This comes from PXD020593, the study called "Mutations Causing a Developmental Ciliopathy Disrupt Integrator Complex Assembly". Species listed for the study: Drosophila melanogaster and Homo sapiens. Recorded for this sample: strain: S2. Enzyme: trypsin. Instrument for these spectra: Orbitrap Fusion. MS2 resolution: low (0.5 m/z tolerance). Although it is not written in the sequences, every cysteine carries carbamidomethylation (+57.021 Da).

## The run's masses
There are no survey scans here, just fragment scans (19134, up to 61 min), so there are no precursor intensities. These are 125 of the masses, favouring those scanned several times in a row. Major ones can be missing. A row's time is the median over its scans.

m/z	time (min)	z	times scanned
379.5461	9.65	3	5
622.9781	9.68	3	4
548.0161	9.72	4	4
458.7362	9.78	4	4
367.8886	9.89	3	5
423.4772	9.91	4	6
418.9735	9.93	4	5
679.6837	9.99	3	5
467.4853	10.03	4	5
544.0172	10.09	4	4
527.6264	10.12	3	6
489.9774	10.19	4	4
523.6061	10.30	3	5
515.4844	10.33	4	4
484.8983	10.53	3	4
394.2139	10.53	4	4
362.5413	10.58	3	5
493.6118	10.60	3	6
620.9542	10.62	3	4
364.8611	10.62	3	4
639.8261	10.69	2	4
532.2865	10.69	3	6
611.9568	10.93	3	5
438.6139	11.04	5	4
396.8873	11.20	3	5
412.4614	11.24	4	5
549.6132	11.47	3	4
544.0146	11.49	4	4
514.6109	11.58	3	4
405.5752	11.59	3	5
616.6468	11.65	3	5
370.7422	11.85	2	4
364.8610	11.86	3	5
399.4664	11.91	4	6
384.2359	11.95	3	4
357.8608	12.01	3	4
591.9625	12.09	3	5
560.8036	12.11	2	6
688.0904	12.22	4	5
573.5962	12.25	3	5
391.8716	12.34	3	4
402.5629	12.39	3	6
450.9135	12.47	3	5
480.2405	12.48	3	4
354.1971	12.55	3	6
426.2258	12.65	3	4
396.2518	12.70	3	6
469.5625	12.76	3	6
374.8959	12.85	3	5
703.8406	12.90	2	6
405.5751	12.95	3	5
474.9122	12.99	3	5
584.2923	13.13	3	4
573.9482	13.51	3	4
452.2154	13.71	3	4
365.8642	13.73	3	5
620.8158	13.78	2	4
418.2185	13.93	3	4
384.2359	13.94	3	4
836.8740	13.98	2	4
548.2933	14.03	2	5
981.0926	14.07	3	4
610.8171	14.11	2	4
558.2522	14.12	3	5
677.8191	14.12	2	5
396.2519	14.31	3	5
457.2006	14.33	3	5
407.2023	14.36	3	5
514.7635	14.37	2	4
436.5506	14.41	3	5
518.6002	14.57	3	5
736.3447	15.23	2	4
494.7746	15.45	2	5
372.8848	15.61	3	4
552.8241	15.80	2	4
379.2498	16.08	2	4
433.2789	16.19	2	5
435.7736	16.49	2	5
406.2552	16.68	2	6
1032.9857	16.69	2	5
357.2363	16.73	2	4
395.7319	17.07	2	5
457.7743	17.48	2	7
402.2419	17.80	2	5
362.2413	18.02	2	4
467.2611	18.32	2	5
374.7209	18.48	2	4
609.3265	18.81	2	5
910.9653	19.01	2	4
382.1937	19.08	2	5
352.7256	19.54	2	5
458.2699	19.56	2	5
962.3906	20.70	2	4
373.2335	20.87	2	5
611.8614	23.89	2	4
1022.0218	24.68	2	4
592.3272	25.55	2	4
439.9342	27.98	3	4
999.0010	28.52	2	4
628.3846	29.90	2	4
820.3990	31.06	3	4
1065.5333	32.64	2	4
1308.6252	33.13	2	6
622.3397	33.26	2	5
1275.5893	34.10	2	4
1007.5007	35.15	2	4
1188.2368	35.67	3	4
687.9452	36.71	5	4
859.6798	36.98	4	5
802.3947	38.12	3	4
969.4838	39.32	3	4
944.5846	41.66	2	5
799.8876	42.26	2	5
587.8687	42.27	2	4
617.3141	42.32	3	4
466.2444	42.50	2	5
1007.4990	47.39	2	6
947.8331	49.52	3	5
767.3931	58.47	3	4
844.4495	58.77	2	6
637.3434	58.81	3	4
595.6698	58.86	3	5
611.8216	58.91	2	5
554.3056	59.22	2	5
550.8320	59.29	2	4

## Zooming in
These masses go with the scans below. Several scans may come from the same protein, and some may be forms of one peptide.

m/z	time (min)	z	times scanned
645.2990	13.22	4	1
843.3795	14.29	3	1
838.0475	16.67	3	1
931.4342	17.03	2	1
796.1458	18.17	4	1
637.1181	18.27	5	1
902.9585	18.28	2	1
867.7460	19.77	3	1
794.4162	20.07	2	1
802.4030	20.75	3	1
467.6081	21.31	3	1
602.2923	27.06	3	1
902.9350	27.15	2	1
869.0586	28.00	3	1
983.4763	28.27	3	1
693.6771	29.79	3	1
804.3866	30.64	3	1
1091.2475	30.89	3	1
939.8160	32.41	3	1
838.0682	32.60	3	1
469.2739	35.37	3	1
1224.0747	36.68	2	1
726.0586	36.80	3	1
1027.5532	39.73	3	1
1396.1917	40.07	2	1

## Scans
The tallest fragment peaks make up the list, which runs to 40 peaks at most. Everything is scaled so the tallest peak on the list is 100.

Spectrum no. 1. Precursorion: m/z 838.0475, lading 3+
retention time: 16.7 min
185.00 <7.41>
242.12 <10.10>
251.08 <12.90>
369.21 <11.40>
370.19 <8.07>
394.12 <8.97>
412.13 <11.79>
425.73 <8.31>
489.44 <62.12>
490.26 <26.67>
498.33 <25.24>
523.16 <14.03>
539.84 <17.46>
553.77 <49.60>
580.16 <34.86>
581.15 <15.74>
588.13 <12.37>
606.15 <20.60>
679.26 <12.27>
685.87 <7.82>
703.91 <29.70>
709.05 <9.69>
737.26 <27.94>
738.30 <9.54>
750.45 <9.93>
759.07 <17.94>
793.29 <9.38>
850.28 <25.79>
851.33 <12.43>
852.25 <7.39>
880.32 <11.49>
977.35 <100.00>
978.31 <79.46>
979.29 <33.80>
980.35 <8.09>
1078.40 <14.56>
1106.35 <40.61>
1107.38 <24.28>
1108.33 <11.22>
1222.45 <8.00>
What each peak is: 523.16 y5 | 580.16 y6 | 679.26 y7 | 793.29 y8 | 880.32 y9 | 977.35 y10 | 1078.40 y11 | 539.84 y11 2+ | 1222.45 y13 | 703.91 y15 2+ | 251.08 b2 | 606.15 b5 | 737.26 b6 | 369.21 b6 2+ | 850.28 b7 | 425.73 b7 2+ | 1106.35 b9 | 553.77 b9 2+ | 588.13 b5-H2O | 489.44 y10 2+ or b8 2+ | 581.15 y6 M+1 | 738.30 b6 M+1 | 851.33 b7 M+1 | 1107.38 b9 M+1
Rank 1: [Acetyl]-AHMSHMLQQPSGSTPSNVGSSSSR
Confidence: high
Other candidates: none

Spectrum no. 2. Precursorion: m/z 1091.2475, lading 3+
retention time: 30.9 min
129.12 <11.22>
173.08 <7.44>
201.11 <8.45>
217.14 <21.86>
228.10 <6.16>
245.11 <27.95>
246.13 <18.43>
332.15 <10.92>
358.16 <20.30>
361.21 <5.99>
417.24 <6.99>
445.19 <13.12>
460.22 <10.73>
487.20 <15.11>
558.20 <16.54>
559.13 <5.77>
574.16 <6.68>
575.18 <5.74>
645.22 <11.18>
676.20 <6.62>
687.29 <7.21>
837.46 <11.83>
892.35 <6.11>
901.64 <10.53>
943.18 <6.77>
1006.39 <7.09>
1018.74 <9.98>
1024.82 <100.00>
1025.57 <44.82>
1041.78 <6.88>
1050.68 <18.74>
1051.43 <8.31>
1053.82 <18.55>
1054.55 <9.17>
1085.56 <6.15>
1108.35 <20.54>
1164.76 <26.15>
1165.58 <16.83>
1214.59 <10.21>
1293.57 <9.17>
What each peak is: 246.13 y2 | 361.21 y3 | 460.22 y4 | 676.20 y6 | 892.35 y8 | 1006.39 y9 | 837.46 y15 2+ | 901.64 y16 2+ | 1050.68 y19 2+ | 1108.35 y20 2+ | 1164.76 y21 2+ | 1214.59 y22 2+ | 1293.57 y24 2+ | 943.18 y26 3+ | 1024.82 y28 3+ | 1053.82 y29 3+ | 201.11 b2 | 445.19 b4 | 687.29 b6 | 129.12 y1-H2O | 228.10 y2-H2O | 173.08 a2 | 417.24 a4 | 558.20 b5 or y5-NH3
Rank 1: ISPFLEASVIDAQVKPTLDKLNTDTDVDVK
Confidence: high
Other candidates: none

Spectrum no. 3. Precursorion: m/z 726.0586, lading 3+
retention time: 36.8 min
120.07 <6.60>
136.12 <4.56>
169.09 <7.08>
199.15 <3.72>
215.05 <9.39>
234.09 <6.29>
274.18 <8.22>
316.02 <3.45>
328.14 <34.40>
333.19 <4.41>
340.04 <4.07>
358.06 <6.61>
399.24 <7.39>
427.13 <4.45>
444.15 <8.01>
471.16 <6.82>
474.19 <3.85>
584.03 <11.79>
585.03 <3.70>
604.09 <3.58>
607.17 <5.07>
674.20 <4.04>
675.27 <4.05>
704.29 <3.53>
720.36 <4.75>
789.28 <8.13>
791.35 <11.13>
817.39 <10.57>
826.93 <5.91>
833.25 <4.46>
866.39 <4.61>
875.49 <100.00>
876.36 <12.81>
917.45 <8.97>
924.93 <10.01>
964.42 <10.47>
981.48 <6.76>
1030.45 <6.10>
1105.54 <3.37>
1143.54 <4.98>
What each peak is: 274.18 y2 | 474.19 y4 | 674.20 y6 | 789.28 y7 | 917.45 y8 | 1143.54 y10 | 791.35 y13 2+ | 826.93 y14 2+ | 875.49 y15 2+ | 584.03 y15 3+ | 924.93 y16 2+ | 981.48 y17 2+ | 215.05 b2 | 328.14 b3 | 427.13 b4 | 866.39 y15-H2O 2+ | 399.24 a4 | 120.07 imm(F) | 136.12 imm(Y)
Rank 1: VDLVPAFQYLLKDAEAEVR
Confidence: high
Other candidates: none

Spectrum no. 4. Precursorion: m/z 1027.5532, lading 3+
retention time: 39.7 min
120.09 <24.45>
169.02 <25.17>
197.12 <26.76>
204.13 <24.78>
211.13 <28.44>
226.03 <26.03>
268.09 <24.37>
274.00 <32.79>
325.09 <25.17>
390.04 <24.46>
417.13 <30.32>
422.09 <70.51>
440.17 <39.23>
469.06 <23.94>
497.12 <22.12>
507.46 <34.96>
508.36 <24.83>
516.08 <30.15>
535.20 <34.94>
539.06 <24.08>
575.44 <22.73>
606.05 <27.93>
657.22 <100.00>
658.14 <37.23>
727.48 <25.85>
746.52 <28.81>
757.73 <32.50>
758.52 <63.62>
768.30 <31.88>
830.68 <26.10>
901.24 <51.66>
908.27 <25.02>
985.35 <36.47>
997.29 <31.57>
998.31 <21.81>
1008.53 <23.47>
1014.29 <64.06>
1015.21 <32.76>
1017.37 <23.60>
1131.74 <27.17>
What each peak is: 204.13 y2 | 390.04 y3 | 657.22 y6 | 757.73 y14 2+ | 274.00 b2 | 516.08 b4 | 901.24 b7 | 1014.29 b8 | 768.30 y7-NH3 | 997.29 b8-NH3 | 985.35 y9 or y19 2+ | 658.14 y6 M+1 | 998.31 b8-NH3 M+1 | 1015.21 b8 M+1
Rank 1: ICLEEQQLPVAATLPVGYLSIQPLGWGK
Confidence: fairly high
Other candidates: none

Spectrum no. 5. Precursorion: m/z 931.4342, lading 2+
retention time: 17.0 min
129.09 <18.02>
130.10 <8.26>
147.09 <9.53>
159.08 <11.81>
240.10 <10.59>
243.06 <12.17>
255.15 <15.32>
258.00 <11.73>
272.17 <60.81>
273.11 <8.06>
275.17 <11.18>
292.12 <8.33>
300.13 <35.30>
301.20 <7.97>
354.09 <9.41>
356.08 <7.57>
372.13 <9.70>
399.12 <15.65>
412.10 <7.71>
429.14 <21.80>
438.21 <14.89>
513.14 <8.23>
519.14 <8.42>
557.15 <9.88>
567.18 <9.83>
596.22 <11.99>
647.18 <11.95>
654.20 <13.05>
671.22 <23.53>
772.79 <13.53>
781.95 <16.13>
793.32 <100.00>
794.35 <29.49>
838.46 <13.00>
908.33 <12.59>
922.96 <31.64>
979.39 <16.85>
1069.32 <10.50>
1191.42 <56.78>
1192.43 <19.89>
What each peak is: 147.09 y1 | 275.17 y2 | 438.21 y3 | 567.18 y4 | 793.32 y6 | 908.33 y7 | 979.39 y8 | 1191.42 y10 | 596.22 y10 2+ | 781.95 y13 2+ | 838.46 y14 2+ | 300.13 b2 | 429.14 b3 | 557.15 b4 | 671.22 b5 | 1069.32 b9 | 129.09 y1-H2O | 772.79 y13-H2O 2+ | 412.10 b3-NH3 | 654.20 b5-NH3 | 272.17 a2 | 794.35 y6 M+1 | 1192.43 y10 M+1
Rank 1: WLEQNPDADPEEYKK
Confidence: high
Other candidates: none

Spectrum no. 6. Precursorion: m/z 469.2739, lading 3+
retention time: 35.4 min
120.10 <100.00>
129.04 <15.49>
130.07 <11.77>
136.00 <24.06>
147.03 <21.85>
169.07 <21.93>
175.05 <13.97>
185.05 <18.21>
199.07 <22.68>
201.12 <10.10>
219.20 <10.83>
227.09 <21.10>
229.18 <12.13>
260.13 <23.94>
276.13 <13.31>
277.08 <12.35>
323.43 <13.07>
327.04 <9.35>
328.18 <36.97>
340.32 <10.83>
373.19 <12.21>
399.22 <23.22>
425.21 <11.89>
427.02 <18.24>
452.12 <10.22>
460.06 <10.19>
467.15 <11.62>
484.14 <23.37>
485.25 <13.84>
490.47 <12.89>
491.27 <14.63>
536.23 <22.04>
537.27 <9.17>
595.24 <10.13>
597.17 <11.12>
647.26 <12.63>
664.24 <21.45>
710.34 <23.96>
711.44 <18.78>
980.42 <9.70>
Relative to scan 3, the neutral mass is about 770.35 Da lighter. Recurring here: scan 3's b3. Shifted by that mass, divided by the ion's charge: scan 3's y8 to 147.03 (y1 here), y10 to 373.19 (y3 here), y15 2+ to 490.47 (y8 2+ here).
What each peak is: 147.03 y1 | 260.13 y2 | 373.19 y3 | 536.23 y4 | 664.24 y5 | 490.47 y8 2+ | 328.18 b3 | 595.24 b6 | 129.04 y1-H2O | 647.26 y5-NH3 | 399.22 a4 | 120.10 imm(F) | 136.00 imm(Y) | 537.27 y4 M+1
Rank 1: VDLVPAFQYLLK
Confidence: high
Other candidates: none

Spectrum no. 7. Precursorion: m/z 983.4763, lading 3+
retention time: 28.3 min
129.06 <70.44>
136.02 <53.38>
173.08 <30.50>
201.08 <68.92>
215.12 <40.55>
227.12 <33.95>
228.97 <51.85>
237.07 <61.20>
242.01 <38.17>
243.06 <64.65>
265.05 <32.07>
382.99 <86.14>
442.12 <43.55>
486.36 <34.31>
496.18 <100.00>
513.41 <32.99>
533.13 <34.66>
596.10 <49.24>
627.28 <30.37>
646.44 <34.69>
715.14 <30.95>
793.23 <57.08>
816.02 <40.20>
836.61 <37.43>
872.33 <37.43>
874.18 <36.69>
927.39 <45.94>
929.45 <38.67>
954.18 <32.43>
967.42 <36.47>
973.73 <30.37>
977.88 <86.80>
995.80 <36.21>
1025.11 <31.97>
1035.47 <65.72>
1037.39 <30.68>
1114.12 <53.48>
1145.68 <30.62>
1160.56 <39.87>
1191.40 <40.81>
What each peak is: 793.23 y6 | 1191.40 y10 | 995.80 y16 2+ | 1160.56 y19 2+ | 243.06 b2 | 129.06 y1-H2O | 215.12 a2 | 136.02 imm(Y)
Rank 1: LESAIDESIKWLEQN[Deamidated]PDADPEEYKK
Confidence: low
Other candidates: LESAIDESIKWLEQNPDADPEEYKK as its M+1 isotope - very low
Either deamidation, or the instrument picked a heavier isotope.

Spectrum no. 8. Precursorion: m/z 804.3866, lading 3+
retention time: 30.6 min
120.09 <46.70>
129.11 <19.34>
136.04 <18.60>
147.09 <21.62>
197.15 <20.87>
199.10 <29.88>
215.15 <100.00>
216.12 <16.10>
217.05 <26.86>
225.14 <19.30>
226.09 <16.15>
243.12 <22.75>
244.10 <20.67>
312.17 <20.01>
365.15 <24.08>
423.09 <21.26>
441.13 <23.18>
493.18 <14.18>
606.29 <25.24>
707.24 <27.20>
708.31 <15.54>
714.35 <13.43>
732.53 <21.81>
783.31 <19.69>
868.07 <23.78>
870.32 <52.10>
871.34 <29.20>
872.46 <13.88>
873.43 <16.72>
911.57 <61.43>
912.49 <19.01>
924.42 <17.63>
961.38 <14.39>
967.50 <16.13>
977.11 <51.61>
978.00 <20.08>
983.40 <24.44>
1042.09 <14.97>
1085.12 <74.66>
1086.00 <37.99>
What each peak is: 147.09 y1 | 365.15 y3 | 493.18 y4 | 606.29 y5 | 707.24 y6 | 870.32 y7 | 983.40 y8 | 732.53 y12 2+ | 783.31 y13 2+ | 868.07 y15 2+ | 911.57 y16 2+ | 977.11 y17 2+ | 1085.12 y19 2+ | 243.12 b2 | 129.11 y1-H2O | 225.14 b2-H2O | 312.17 b3-H2O | 441.13 b4-H2O | 215.15 a2 | 136.04 imm(Y) | 708.31 y6 M+1 | 871.34 y7 M+1
Rank 1: ELSEMSGITHDDIIYTLQSMK
Confidence: high
Other candidates: none

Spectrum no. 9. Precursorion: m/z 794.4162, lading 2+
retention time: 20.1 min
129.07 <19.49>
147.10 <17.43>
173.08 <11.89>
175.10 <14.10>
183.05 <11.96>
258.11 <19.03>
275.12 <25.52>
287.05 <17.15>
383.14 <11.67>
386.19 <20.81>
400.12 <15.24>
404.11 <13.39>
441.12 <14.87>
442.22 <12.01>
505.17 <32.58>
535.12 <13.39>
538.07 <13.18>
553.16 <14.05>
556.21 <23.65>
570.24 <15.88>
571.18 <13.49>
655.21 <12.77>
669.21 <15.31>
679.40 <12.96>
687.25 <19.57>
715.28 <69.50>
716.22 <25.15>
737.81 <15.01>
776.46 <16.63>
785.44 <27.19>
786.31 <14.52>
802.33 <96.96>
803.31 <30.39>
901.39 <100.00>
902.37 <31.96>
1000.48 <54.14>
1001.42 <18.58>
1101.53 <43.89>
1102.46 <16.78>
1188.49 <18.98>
What each peak is: 147.10 y1 | 275.12 y2 | 404.11 y3 | 505.17 y4 | 715.28 y6 | 802.33 y7 | 901.39 y8 | 1000.48 y9 | 1101.53 y10 | 1188.49 y11 | 737.81 y14 2+ | 400.12 b4 | 687.25 b7 | 129.07 y1-H2O | 386.19 y3-H2O | 383.14 b4-NH3 | 570.24 b6-H2O | 669.21 b7-H2O | 258.11 a3 or y2-NH3 | 785.44 precursor-H2O 2+ | 716.22 y6 M+1 | 803.31 y7 M+1 | 902.37 y8 M+1 | 1001.42 y9 M+1 | 1102.46 y10 M+1
Rank 1: IN[Deamidated]GNSTVVSPLTEQK
Confidence: high
Other candidates: none

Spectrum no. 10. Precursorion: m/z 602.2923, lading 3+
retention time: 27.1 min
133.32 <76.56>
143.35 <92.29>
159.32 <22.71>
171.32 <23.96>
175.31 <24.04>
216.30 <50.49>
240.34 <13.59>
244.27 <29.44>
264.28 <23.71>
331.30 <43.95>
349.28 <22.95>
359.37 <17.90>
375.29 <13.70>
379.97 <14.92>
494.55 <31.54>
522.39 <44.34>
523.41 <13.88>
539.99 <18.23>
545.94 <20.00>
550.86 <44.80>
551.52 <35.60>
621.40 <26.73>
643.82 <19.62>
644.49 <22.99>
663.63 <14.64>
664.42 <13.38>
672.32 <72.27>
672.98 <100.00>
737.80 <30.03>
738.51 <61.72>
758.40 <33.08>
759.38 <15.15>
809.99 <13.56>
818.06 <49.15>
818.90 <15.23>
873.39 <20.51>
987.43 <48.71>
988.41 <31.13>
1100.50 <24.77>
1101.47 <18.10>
What each peak is: 175.31 y1 | 359.37 y3 | 522.39 y4 | 621.40 y5 | 758.40 y6 | 379.97 y6 2+ | 873.39 y7 | 987.43 y8 | 494.55 y8 2+ | 1100.50 y9 | 550.86 y9 2+ | 643.82 y10 2+ | 672.32 y11 2+ | 737.80 y12 2+ | 818.06 y13 2+ | 545.94 y13 3+ | 171.32 b2 | 331.30 b3 | 159.32 imm(W) | 523.41 y4 M+1 | 988.41 y8 M+1 | 1101.47 y9 M+1
Rank 1: GLCMGWLNDHVYAIR
Confidence: high
Other candidates: none

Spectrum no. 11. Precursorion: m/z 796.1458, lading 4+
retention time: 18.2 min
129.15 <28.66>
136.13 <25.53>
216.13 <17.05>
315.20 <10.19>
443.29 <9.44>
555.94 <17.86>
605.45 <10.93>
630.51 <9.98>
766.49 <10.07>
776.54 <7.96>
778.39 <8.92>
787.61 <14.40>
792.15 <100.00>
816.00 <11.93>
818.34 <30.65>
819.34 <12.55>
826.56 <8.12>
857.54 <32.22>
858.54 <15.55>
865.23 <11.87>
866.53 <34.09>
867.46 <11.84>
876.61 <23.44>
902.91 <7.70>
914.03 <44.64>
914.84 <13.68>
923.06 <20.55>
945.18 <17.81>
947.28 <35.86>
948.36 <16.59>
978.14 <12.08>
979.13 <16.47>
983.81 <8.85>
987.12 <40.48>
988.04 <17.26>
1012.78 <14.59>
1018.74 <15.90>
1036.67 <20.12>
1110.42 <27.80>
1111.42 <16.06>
What each peak is: 818.34 y7 | 947.28 y8 | 1110.42 y9 | 555.94 y9 2+ | 605.45 y10 2+ | 776.54 y13 2+ | 876.61 y15 2+ | 945.18 y16 2+ | 630.51 y16 3+ | 1018.74 y27 3+ | 216.13 b2 | 443.29 b4 | 778.39 b7 | 766.49 b14 2+ | 816.00 b15 2+ | 866.53 b16 2+ | 923.06 b17 2+ | 987.12 b18 2+ | 1036.67 b19 2+ | 902.91 b24 3+ | 129.15 y1-H2O | 857.54 b16-H2O 2+ | 978.14 b18-H2O 2+ | 914.03 y24 3+ or b17-H2O 2+ | 136.13 imm(Y) | 819.34 y7 M+1 | 948.36 y8 M+1 | 1111.42 y9 M+1
Rank 1: KSQVFSTASDNQHTVTIQVYEGERPMTK
Confidence: high
Other candidates: none

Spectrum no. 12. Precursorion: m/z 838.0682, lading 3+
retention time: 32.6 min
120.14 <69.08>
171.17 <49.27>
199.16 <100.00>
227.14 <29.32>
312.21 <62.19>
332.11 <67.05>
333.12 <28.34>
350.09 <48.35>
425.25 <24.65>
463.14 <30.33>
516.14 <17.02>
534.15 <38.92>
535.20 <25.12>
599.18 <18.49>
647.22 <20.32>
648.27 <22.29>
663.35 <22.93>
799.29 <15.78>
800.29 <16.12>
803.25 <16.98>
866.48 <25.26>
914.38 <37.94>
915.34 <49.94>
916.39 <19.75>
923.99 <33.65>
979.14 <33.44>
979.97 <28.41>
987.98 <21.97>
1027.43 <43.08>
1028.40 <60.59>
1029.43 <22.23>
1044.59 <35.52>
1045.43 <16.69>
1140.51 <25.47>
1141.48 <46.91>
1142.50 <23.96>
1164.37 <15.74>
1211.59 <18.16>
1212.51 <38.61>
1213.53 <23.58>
What each peak is: 803.25 y6 | 1164.37 y9 | 866.48 y14 2+ | 987.98 y16 2+ | 1044.59 y17 2+ | 199.16 b2 | 312.21 b3 | 425.25 b4 | 171.17 a2 | 648.27 y10 2+ or y5-H2O | 923.99 y15 2+ or b16 2+ | 120.14 imm(F)
Rank 1: VVLLLQDGTFMMTEMHEDQFK
Confidence: fairly high
Other candidates: none

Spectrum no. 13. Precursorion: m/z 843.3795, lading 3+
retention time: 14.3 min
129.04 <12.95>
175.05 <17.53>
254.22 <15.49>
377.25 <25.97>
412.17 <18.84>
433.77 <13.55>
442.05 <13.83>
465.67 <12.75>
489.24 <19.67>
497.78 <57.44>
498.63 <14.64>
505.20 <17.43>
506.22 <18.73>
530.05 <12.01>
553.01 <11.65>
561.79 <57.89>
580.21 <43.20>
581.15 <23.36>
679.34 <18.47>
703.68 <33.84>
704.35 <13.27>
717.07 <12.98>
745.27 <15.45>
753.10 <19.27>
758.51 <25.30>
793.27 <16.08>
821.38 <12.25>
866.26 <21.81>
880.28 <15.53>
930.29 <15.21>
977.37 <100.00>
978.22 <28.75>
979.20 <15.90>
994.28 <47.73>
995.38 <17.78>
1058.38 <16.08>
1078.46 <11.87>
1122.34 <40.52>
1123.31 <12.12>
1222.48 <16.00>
Compared with scan 1, the neutral mass is about 16.00 Da heavier. Shared peaks include that scan's y6, y7, y8, y9, y10, y11, y13 and y15 2+. Shifted by that mass, divided by the ion's charge: scan 1's b6 to 753.10, b6 2+ to 377.25, b7 to 866.26, b7 2+ to 433.77, b9 to 1122.34.
What each peak is: 175.05 y1 | 580.21 y6 | 679.34 y7 | 793.27 y8 | 880.28 y9 | 977.37 y10 | 489.24 y10 2+ | 1078.46 y11 | 1222.48 y13 | 703.68 y15 2+ | 753.10 b6 | 377.25 b6 2+ | 866.26 b7 | 433.77 b7 2+ | 994.28 b8 | 497.78 b8 2+ | 1122.34 b9 | 561.79 b9 2+ | 505.20 y5-H2O | 506.22 y5-NH3 | 978.22 y10 M+1 | 995.38 b8 M+1 | 1123.31 b9 M+1
Rank 1: [Acetyl]-AHMSHM[Oxidation]LQQPSGSTPSNVGSSSSR
Confidence: low
Other candidates: [Acetyl]-AHM[Oxidation]SHMLQQPSGSTPSNVGSSSSR - low
The site of the modification is ambiguous.

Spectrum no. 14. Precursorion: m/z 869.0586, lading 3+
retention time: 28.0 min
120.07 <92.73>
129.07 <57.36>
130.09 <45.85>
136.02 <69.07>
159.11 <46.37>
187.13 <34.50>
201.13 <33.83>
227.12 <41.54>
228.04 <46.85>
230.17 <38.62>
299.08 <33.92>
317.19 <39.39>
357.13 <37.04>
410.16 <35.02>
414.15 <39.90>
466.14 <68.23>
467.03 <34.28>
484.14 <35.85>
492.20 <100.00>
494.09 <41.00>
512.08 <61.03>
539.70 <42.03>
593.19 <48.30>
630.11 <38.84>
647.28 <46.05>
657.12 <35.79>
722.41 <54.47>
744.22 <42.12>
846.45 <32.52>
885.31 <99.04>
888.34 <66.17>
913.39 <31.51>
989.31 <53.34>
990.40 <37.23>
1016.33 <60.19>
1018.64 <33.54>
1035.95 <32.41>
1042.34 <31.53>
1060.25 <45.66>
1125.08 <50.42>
What each peak is: 492.20 y4 | 593.19 y5 | 722.41 y6 | 885.31 y7 | 1016.33 y8 | 1125.08 y18 2+ | 228.04 b2 | 357.13 b3 | 120.07 imm(F) | 136.02 imm(Y)
Rank 1: LNEFEQNHDVDTFMYETPFTK
Confidence: fairly high
Other candidates: none

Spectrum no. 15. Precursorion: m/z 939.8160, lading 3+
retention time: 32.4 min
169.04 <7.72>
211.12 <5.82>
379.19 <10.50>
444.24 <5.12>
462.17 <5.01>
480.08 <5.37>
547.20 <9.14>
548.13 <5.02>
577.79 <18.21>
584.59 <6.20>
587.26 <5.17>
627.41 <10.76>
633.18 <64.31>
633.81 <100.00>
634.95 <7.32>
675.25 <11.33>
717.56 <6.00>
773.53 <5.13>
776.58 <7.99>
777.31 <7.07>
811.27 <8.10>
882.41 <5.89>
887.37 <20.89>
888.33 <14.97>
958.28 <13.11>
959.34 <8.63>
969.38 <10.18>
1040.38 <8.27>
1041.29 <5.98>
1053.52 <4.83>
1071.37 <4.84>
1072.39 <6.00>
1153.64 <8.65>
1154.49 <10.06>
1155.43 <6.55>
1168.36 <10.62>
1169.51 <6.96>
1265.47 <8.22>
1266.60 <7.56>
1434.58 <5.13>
What each peak is: 547.20 y5 | 675.25 y6 | 887.37 y8 | 444.24 y8 2+ | 1168.36 y11 | 584.59 y11 2+ | 1265.47 y12 | 633.81 y12 2+ | 717.56 y14 2+ | 1154.49 b12-H2O | 958.28 y9 or b10 | 888.33 y8 M+1 | 1169.51 y11 M+1 | 1266.60 y12 M+1
Rank 1: ISDNADDLGGITVLPAPPLAPDQPSTSR
Confidence: fairly high
Other candidates: none

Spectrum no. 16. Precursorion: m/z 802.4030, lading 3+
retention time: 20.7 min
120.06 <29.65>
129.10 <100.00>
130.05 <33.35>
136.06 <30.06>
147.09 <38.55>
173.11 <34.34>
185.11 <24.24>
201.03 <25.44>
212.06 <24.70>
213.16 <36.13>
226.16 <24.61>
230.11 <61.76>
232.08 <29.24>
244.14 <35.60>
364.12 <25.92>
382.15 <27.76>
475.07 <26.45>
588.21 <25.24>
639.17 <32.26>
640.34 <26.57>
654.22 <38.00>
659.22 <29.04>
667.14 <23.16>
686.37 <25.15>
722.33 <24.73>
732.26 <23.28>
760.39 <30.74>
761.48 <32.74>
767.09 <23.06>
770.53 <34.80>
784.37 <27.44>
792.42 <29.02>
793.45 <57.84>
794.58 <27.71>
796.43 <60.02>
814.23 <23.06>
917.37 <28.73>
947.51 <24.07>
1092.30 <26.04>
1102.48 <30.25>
What each peak is: no assignments
Rank 1: no peptide assigned

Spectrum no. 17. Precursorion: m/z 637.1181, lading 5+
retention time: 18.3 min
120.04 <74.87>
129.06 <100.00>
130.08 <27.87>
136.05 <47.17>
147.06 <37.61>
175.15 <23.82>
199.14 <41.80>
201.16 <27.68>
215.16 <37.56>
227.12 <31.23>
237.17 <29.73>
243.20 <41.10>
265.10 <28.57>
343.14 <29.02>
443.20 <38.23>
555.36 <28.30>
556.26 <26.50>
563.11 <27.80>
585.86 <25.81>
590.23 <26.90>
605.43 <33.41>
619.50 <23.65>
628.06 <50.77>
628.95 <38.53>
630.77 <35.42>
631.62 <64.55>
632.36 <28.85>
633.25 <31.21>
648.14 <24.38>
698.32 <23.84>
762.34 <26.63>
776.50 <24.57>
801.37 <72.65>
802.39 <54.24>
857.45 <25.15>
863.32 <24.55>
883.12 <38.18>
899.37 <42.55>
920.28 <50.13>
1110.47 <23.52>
Same neutral mass as scan 11, at another charge and at about the same time. Recurring here: that scan's b4, y9, y10 2+ and y13 2+.
What each peak is: 147.06 y1 | 632.36 y5 | 1110.47 y9 | 605.43 y10 2+ | 776.50 y13 2+ | 443.20 b4 | 590.23 b5 | 129.06 y1-H2O | 857.45 b16-H2O 2+ | 120.04 imm(F) | 136.05 imm(Y)
Rank 1: KSQVFSTASDNQHTVTIQVYEGERPMTK
Confidence: fairly high
Other candidates: none

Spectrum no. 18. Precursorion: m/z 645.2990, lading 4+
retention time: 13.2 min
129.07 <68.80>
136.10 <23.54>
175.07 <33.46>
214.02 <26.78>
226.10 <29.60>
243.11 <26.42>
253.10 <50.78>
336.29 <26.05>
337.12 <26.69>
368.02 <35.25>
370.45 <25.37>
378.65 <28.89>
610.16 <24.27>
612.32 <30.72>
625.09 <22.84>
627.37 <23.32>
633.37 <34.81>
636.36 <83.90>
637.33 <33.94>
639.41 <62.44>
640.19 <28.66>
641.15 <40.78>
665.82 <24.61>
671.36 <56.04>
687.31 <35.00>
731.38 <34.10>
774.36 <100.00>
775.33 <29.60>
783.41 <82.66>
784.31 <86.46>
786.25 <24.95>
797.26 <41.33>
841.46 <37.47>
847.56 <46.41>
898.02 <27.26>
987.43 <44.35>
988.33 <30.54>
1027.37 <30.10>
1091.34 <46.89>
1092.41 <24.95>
What each peak is: 175.07 y1 | 1091.34 y9 | 731.38 y12 2+ | 797.26 y13 2+ | 847.56 y14 2+ | 898.02 y15 2+ | 336.29 b5 2+ | 784.31 b6 | 610.16 y10 2+ or b15 3+ | 671.36 b5 or b11-H2O 2+ | 641.15 precursor-H2O 4+ | 136.10 imm(Y) | 1092.41 y9 M+1
Rank 1: NYHQQLTTMNQKPQDNSM[Oxidation]IDR
Confidence: fairly high
Other candidates: none

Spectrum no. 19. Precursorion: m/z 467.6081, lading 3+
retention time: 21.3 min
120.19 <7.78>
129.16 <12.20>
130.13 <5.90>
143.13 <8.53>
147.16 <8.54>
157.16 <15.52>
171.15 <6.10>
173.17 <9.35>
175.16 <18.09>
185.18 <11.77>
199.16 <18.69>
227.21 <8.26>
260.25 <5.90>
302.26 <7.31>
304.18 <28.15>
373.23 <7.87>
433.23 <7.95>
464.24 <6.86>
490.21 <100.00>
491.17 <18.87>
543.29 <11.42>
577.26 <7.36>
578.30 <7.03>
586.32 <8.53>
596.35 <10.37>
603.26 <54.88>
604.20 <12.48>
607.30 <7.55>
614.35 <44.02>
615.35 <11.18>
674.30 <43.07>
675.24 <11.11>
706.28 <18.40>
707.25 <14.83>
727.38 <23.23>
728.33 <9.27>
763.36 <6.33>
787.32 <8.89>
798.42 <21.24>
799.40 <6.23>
What each peak is: 175.16 y1 | 304.18 y2 | 433.23 y3 | 490.21 y4 | 603.26 y5 | 302.26 y5 2+ | 674.30 y6 | 787.32 y7 | 543.29 b5 | 614.35 b6 | 727.38 b7 | 798.42 b8 | 157.16 y1-H2O | 596.35 b6-H2O | 586.32 y5-NH3 or a6 | 491.17 y4 M+1 | 604.20 y5 M+1 | 615.35 b6 M+1 | 675.24 y6 M+1 | 728.33 b7 M+1 | 799.40 b8 M+1
Rank 1: KLSTIALALGEER
Confidence: high
Other candidates: none

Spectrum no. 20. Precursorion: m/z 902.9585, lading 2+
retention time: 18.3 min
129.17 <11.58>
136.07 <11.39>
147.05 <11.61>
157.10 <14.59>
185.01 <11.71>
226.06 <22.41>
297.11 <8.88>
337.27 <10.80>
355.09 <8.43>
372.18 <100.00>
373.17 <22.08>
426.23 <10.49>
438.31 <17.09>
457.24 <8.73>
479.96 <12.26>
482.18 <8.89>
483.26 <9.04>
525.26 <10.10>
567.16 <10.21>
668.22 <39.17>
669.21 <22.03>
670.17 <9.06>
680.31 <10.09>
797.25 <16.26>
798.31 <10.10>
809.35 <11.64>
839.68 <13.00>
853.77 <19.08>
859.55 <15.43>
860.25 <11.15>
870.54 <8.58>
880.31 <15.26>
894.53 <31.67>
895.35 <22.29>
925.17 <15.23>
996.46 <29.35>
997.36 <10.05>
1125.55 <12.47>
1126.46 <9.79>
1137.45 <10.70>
What each peak is: 147.05 y1 | 372.18 y3 | 668.22 y6 | 797.25 y7 | 925.17 y8 | 996.46 y9 | 1125.55 y10 | 859.55 y16 2+ | 185.01 b2 | 438.31 b5 | 567.16 b6 | 680.31 b7 | 809.35 b8 | 880.31 b9 | 1137.45 b11 | 355.09 y3-NH3 | 482.18 y4-H2O | 483.26 y4-NH3 | 157.10 a2 | 373.17 y3 M+1 | 669.21 y6 M+1 | 798.31 y7 M+1 | 997.36 y9 M+1 | 1126.46 y10 M+1
Rank 1: SPGPVELEAQEPAQPQK
Confidence: high
Other candidates: none

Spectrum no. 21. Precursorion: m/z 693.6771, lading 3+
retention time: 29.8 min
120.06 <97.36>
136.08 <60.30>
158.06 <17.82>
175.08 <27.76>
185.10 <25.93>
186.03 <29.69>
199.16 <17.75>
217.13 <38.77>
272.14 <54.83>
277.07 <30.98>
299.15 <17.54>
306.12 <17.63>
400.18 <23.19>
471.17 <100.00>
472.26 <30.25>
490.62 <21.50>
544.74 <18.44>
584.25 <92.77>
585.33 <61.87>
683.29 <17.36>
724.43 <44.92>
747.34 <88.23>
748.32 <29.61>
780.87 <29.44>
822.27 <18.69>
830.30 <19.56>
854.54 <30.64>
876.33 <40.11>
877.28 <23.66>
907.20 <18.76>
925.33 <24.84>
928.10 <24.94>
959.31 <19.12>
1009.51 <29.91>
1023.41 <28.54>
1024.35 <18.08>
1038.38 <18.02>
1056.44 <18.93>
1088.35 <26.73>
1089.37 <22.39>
What each peak is: 175.08 y1 | 272.14 y2 | 400.18 y3 | 471.17 y4 | 584.25 y5 | 747.34 y6 | 876.33 y7 | 1023.41 y8 | 299.15 b5 2+ | 925.33 b8 | 1056.44 b9 | 1038.38 b9-H2O | 217.13 a2 | 120.06 imm(F) | 136.08 imm(Y) | 472.26 y4 M+1 | 877.28 y7 M+1 | 1024.35 y8 M+1
Rank 1: MLSQHLQSMFEYLAQPR
Confidence: high
Other candidates: none

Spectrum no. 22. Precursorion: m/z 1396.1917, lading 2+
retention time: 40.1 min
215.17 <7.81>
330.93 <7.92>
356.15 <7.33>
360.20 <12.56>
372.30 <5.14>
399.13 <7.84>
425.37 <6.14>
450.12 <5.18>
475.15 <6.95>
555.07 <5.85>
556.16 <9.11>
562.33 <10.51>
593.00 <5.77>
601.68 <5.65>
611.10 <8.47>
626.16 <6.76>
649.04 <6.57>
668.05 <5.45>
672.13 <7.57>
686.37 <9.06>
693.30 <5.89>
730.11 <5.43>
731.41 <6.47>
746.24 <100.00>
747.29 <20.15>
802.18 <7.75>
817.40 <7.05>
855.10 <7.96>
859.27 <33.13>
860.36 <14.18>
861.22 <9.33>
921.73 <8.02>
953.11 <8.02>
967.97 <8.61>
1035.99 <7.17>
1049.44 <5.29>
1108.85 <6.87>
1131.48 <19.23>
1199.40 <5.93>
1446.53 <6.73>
What each peak is: 360.20 y3 | 475.15 y4 | 562.33 y5 | 746.24 y7 | 859.27 y8 | 1199.40 y11 | 372.30 b3 | 686.37 b6 | 555.07 b5-H2O | 556.16 b5-NH3 | 1131.48 b10-NH3 | 215.17 a2 | 747.29 y7 M+1 | 860.36 y8 M+1
Rank 1: NQESNLVSYLTDLDQLVIPSSDANR
Confidence: fairly high
Other candidates: none

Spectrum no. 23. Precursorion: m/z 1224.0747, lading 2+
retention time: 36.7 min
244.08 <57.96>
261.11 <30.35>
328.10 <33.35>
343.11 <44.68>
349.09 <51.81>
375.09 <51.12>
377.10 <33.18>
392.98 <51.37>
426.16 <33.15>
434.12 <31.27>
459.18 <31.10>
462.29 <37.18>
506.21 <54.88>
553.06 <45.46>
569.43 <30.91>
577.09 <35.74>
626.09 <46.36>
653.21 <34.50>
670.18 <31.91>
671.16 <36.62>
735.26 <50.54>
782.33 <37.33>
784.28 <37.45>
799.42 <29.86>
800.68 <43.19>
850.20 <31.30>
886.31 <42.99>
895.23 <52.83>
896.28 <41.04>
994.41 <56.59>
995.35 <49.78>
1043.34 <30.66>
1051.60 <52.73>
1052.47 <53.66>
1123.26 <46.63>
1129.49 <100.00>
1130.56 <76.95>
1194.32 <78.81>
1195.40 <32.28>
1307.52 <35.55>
What each peak is: 349.09 y3 | 462.29 y4 | 577.09 y5 | 735.26 y7 | 895.23 y8 | 994.41 y9 | 1123.26 y10 | 1194.32 y11 | 1307.52 y12 | 392.98 b3 | 506.21 b4 | 653.21 b5 | 375.09 b3-H2O | 1195.40 y11 M+1
Rank 1: MTCLFCLNVLAEVCGTDITTK as its M+1 isotope
Confidence: medium
Other candidates: MTCLFCLN[Deamidated]VLAEVCGTDITTK - very low
Either deamidation, or the instrument picked a heavier isotope.

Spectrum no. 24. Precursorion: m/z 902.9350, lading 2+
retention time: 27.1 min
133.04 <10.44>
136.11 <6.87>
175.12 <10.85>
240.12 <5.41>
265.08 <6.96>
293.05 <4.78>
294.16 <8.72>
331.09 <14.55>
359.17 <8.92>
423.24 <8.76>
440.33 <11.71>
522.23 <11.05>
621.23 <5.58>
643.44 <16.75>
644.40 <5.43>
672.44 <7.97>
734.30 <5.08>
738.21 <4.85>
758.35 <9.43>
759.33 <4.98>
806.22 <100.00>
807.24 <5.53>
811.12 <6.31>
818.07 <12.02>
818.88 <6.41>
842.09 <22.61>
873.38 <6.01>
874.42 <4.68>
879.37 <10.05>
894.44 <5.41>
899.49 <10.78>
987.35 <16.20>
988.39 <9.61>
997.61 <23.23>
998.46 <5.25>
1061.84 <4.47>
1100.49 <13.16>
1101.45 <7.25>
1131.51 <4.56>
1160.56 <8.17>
Same neutral mass as scan 10, at another charge and at about the same time. The peaks in common include that scan's y4, y5, y6, y7, y8, y9, y11 2+ and y13 2+.
What each peak is: 175.12 y1 | 359.17 y3 | 522.23 y4 | 621.23 y5 | 758.35 y6 | 873.38 y7 | 987.35 y8 | 1100.49 y9 | 672.44 y11 2+ | 818.07 y13 2+ | 331.09 b3 | 136.11 imm(Y) | 759.33 y6 M+1 | 988.39 y8 M+1 | 1101.45 y9 M+1
Rank 1: GLCMGWLNDHVYAIR
Confidence: high
Other candidates: none

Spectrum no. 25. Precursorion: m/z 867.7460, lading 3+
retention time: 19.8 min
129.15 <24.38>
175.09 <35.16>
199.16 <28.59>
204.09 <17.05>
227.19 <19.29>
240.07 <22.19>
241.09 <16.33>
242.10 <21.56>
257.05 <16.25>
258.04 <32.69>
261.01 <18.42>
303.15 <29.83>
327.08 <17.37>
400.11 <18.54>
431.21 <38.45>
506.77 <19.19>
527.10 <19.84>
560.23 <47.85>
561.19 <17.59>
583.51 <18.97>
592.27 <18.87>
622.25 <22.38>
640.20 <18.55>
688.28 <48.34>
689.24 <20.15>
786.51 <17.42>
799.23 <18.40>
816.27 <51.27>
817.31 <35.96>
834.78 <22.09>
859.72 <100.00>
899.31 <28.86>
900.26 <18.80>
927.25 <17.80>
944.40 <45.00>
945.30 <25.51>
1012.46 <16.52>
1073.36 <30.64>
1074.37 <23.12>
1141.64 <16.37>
What each peak is: 175.09 y1 | 303.15 y2 | 431.21 y3 | 560.23 y4 | 688.28 y5 | 816.27 y6 | 944.40 y7 | 1073.36 y8 | 227.19 b2 | 899.31 b8 | 1012.46 b9 | 506.77 b9 2+ | 799.23 y6-NH3 | 786.51 y12-H2O 2+ | 199.16 a2 | 561.19 y4 M+1 | 689.24 y5 M+1 | 900.26 b8 M+1 | 945.30 y7 M+1 | 1074.37 y8 M+1
Rank 1: LIGQEETQLQMEQEQQQEQQR
Confidence: high
Other candidates: none

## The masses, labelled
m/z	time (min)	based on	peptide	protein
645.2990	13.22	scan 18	NYHQQLTTMNQKPQDNSM[Oxidation]IDR	Cdk9
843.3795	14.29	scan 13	[Acetyl]-AHMSHM[Oxidation]LQQPSGSTPSNVGSSSSR (site uncertain)	Cdk9
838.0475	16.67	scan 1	[Acetyl]-AHMSHMLQQPSGSTPSNVGSSSSR	Cdk9
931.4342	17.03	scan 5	WLEQNPDADPEEYKK	Hsc70-3
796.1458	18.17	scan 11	KSQVFSTASDNQHTVTIQVYEGERPMTK	Hsc70-3
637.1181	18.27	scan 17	KSQVFSTASDNQHTVTIQVYEGERPMTK	Hsc70-3
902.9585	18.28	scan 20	SPGPVELEAQEPAQPQK	mof
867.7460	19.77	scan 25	LIGQEETQLQMEQEQQQEQQR	Chro
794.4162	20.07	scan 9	IN[Deamidated]GNSTVVSPLTEQK	Chro
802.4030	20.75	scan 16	unknown	-
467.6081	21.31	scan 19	KLSTIALALGEER	Pp2A-29B
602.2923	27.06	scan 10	GLCMGWLNDHVYAIR	Pp2A-29B
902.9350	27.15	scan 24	GLCMGWLNDHVYAIR	Pp2A-29B
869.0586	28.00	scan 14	LNEFEQNHDVDTFMYETPFTK	Ziz
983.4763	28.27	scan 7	LESAIDESIKWLEQN[Deamidated]PDADPEEYKK (only a guess)	Hsc70-3, if the peptide is right
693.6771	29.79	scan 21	MLSQHLQSMFEYLAQPR	Cdk9
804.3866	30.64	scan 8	ELSEMSGITHDDIIYTLQSMK	mof
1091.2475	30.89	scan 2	ISPFLEASVIDAQVKPTLDKLNTDTDVDVK	Pp2A-29B
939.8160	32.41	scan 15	ISDNADDLGGITVLPAPPLAPDQPSTSR	mof
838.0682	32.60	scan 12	VVLLLQDGTFMMTEMHEDQFK	Chro
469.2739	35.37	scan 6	VDLVPAFQYLLK	Pp2A-29B
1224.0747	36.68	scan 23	MTCLFCLNVLAEVCGTDITTK as its M+1 isotope (uncertain)	Pp2A-29B
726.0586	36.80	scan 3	VDLVPAFQYLLKDAEAEVR	Pp2A-29B
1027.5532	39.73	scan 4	ICLEEQQLPVAATLPVGYLSIQPLGWGK	Ziz
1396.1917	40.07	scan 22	NQESNLVSYLTDLDQLVIPSSDANR	Ibf2

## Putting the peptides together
- Scans 1, 13, 18 and 21: 3 peptides of Cyclin-dependent kinase 9 (Cdk9, O17432). These scans cover residues 2-25, 359-375 and 382-402 of its 404 residues.
- Scans 2, 3, 6, 10, 19, 23 and 24: 6 peptides of Serine/threonine-protein phosphatase PP2A 65 kDa regulatory subunit (Pp2A-29B, P36179). These scans cover residues 36-48, 283-301, 447-461, 501-521 and 549-578 of its 591 residues.
- Scans 4 and 14: 2 peptides of Zizimin, isoform K (Ziz, M9PCG3). These scans cover residues 920-947 and 2056-2076 of its 2298 residues.
- Scans 5, 11 and 17: 2 peptides of Endoplasmic reticulum chaperone BiP (Hsc70-3, P29844). These scans cover residues 447-474 and 604-618 of its 656 residues. Scan 7 may belong here too.
- Scans 8, 15 and 20: 3 peptides of Histone acetyltransferase MOF (mof, O02193). These scans cover residues 154-170, 432-459 and 750-770 of its 827 residues.
- Scans 9, 12 and 25: 3 peptides of SD06626p (Chro, Q8T9D1). These scans cover residues 431-445, 710-730 and 900-920 of its 926 residues.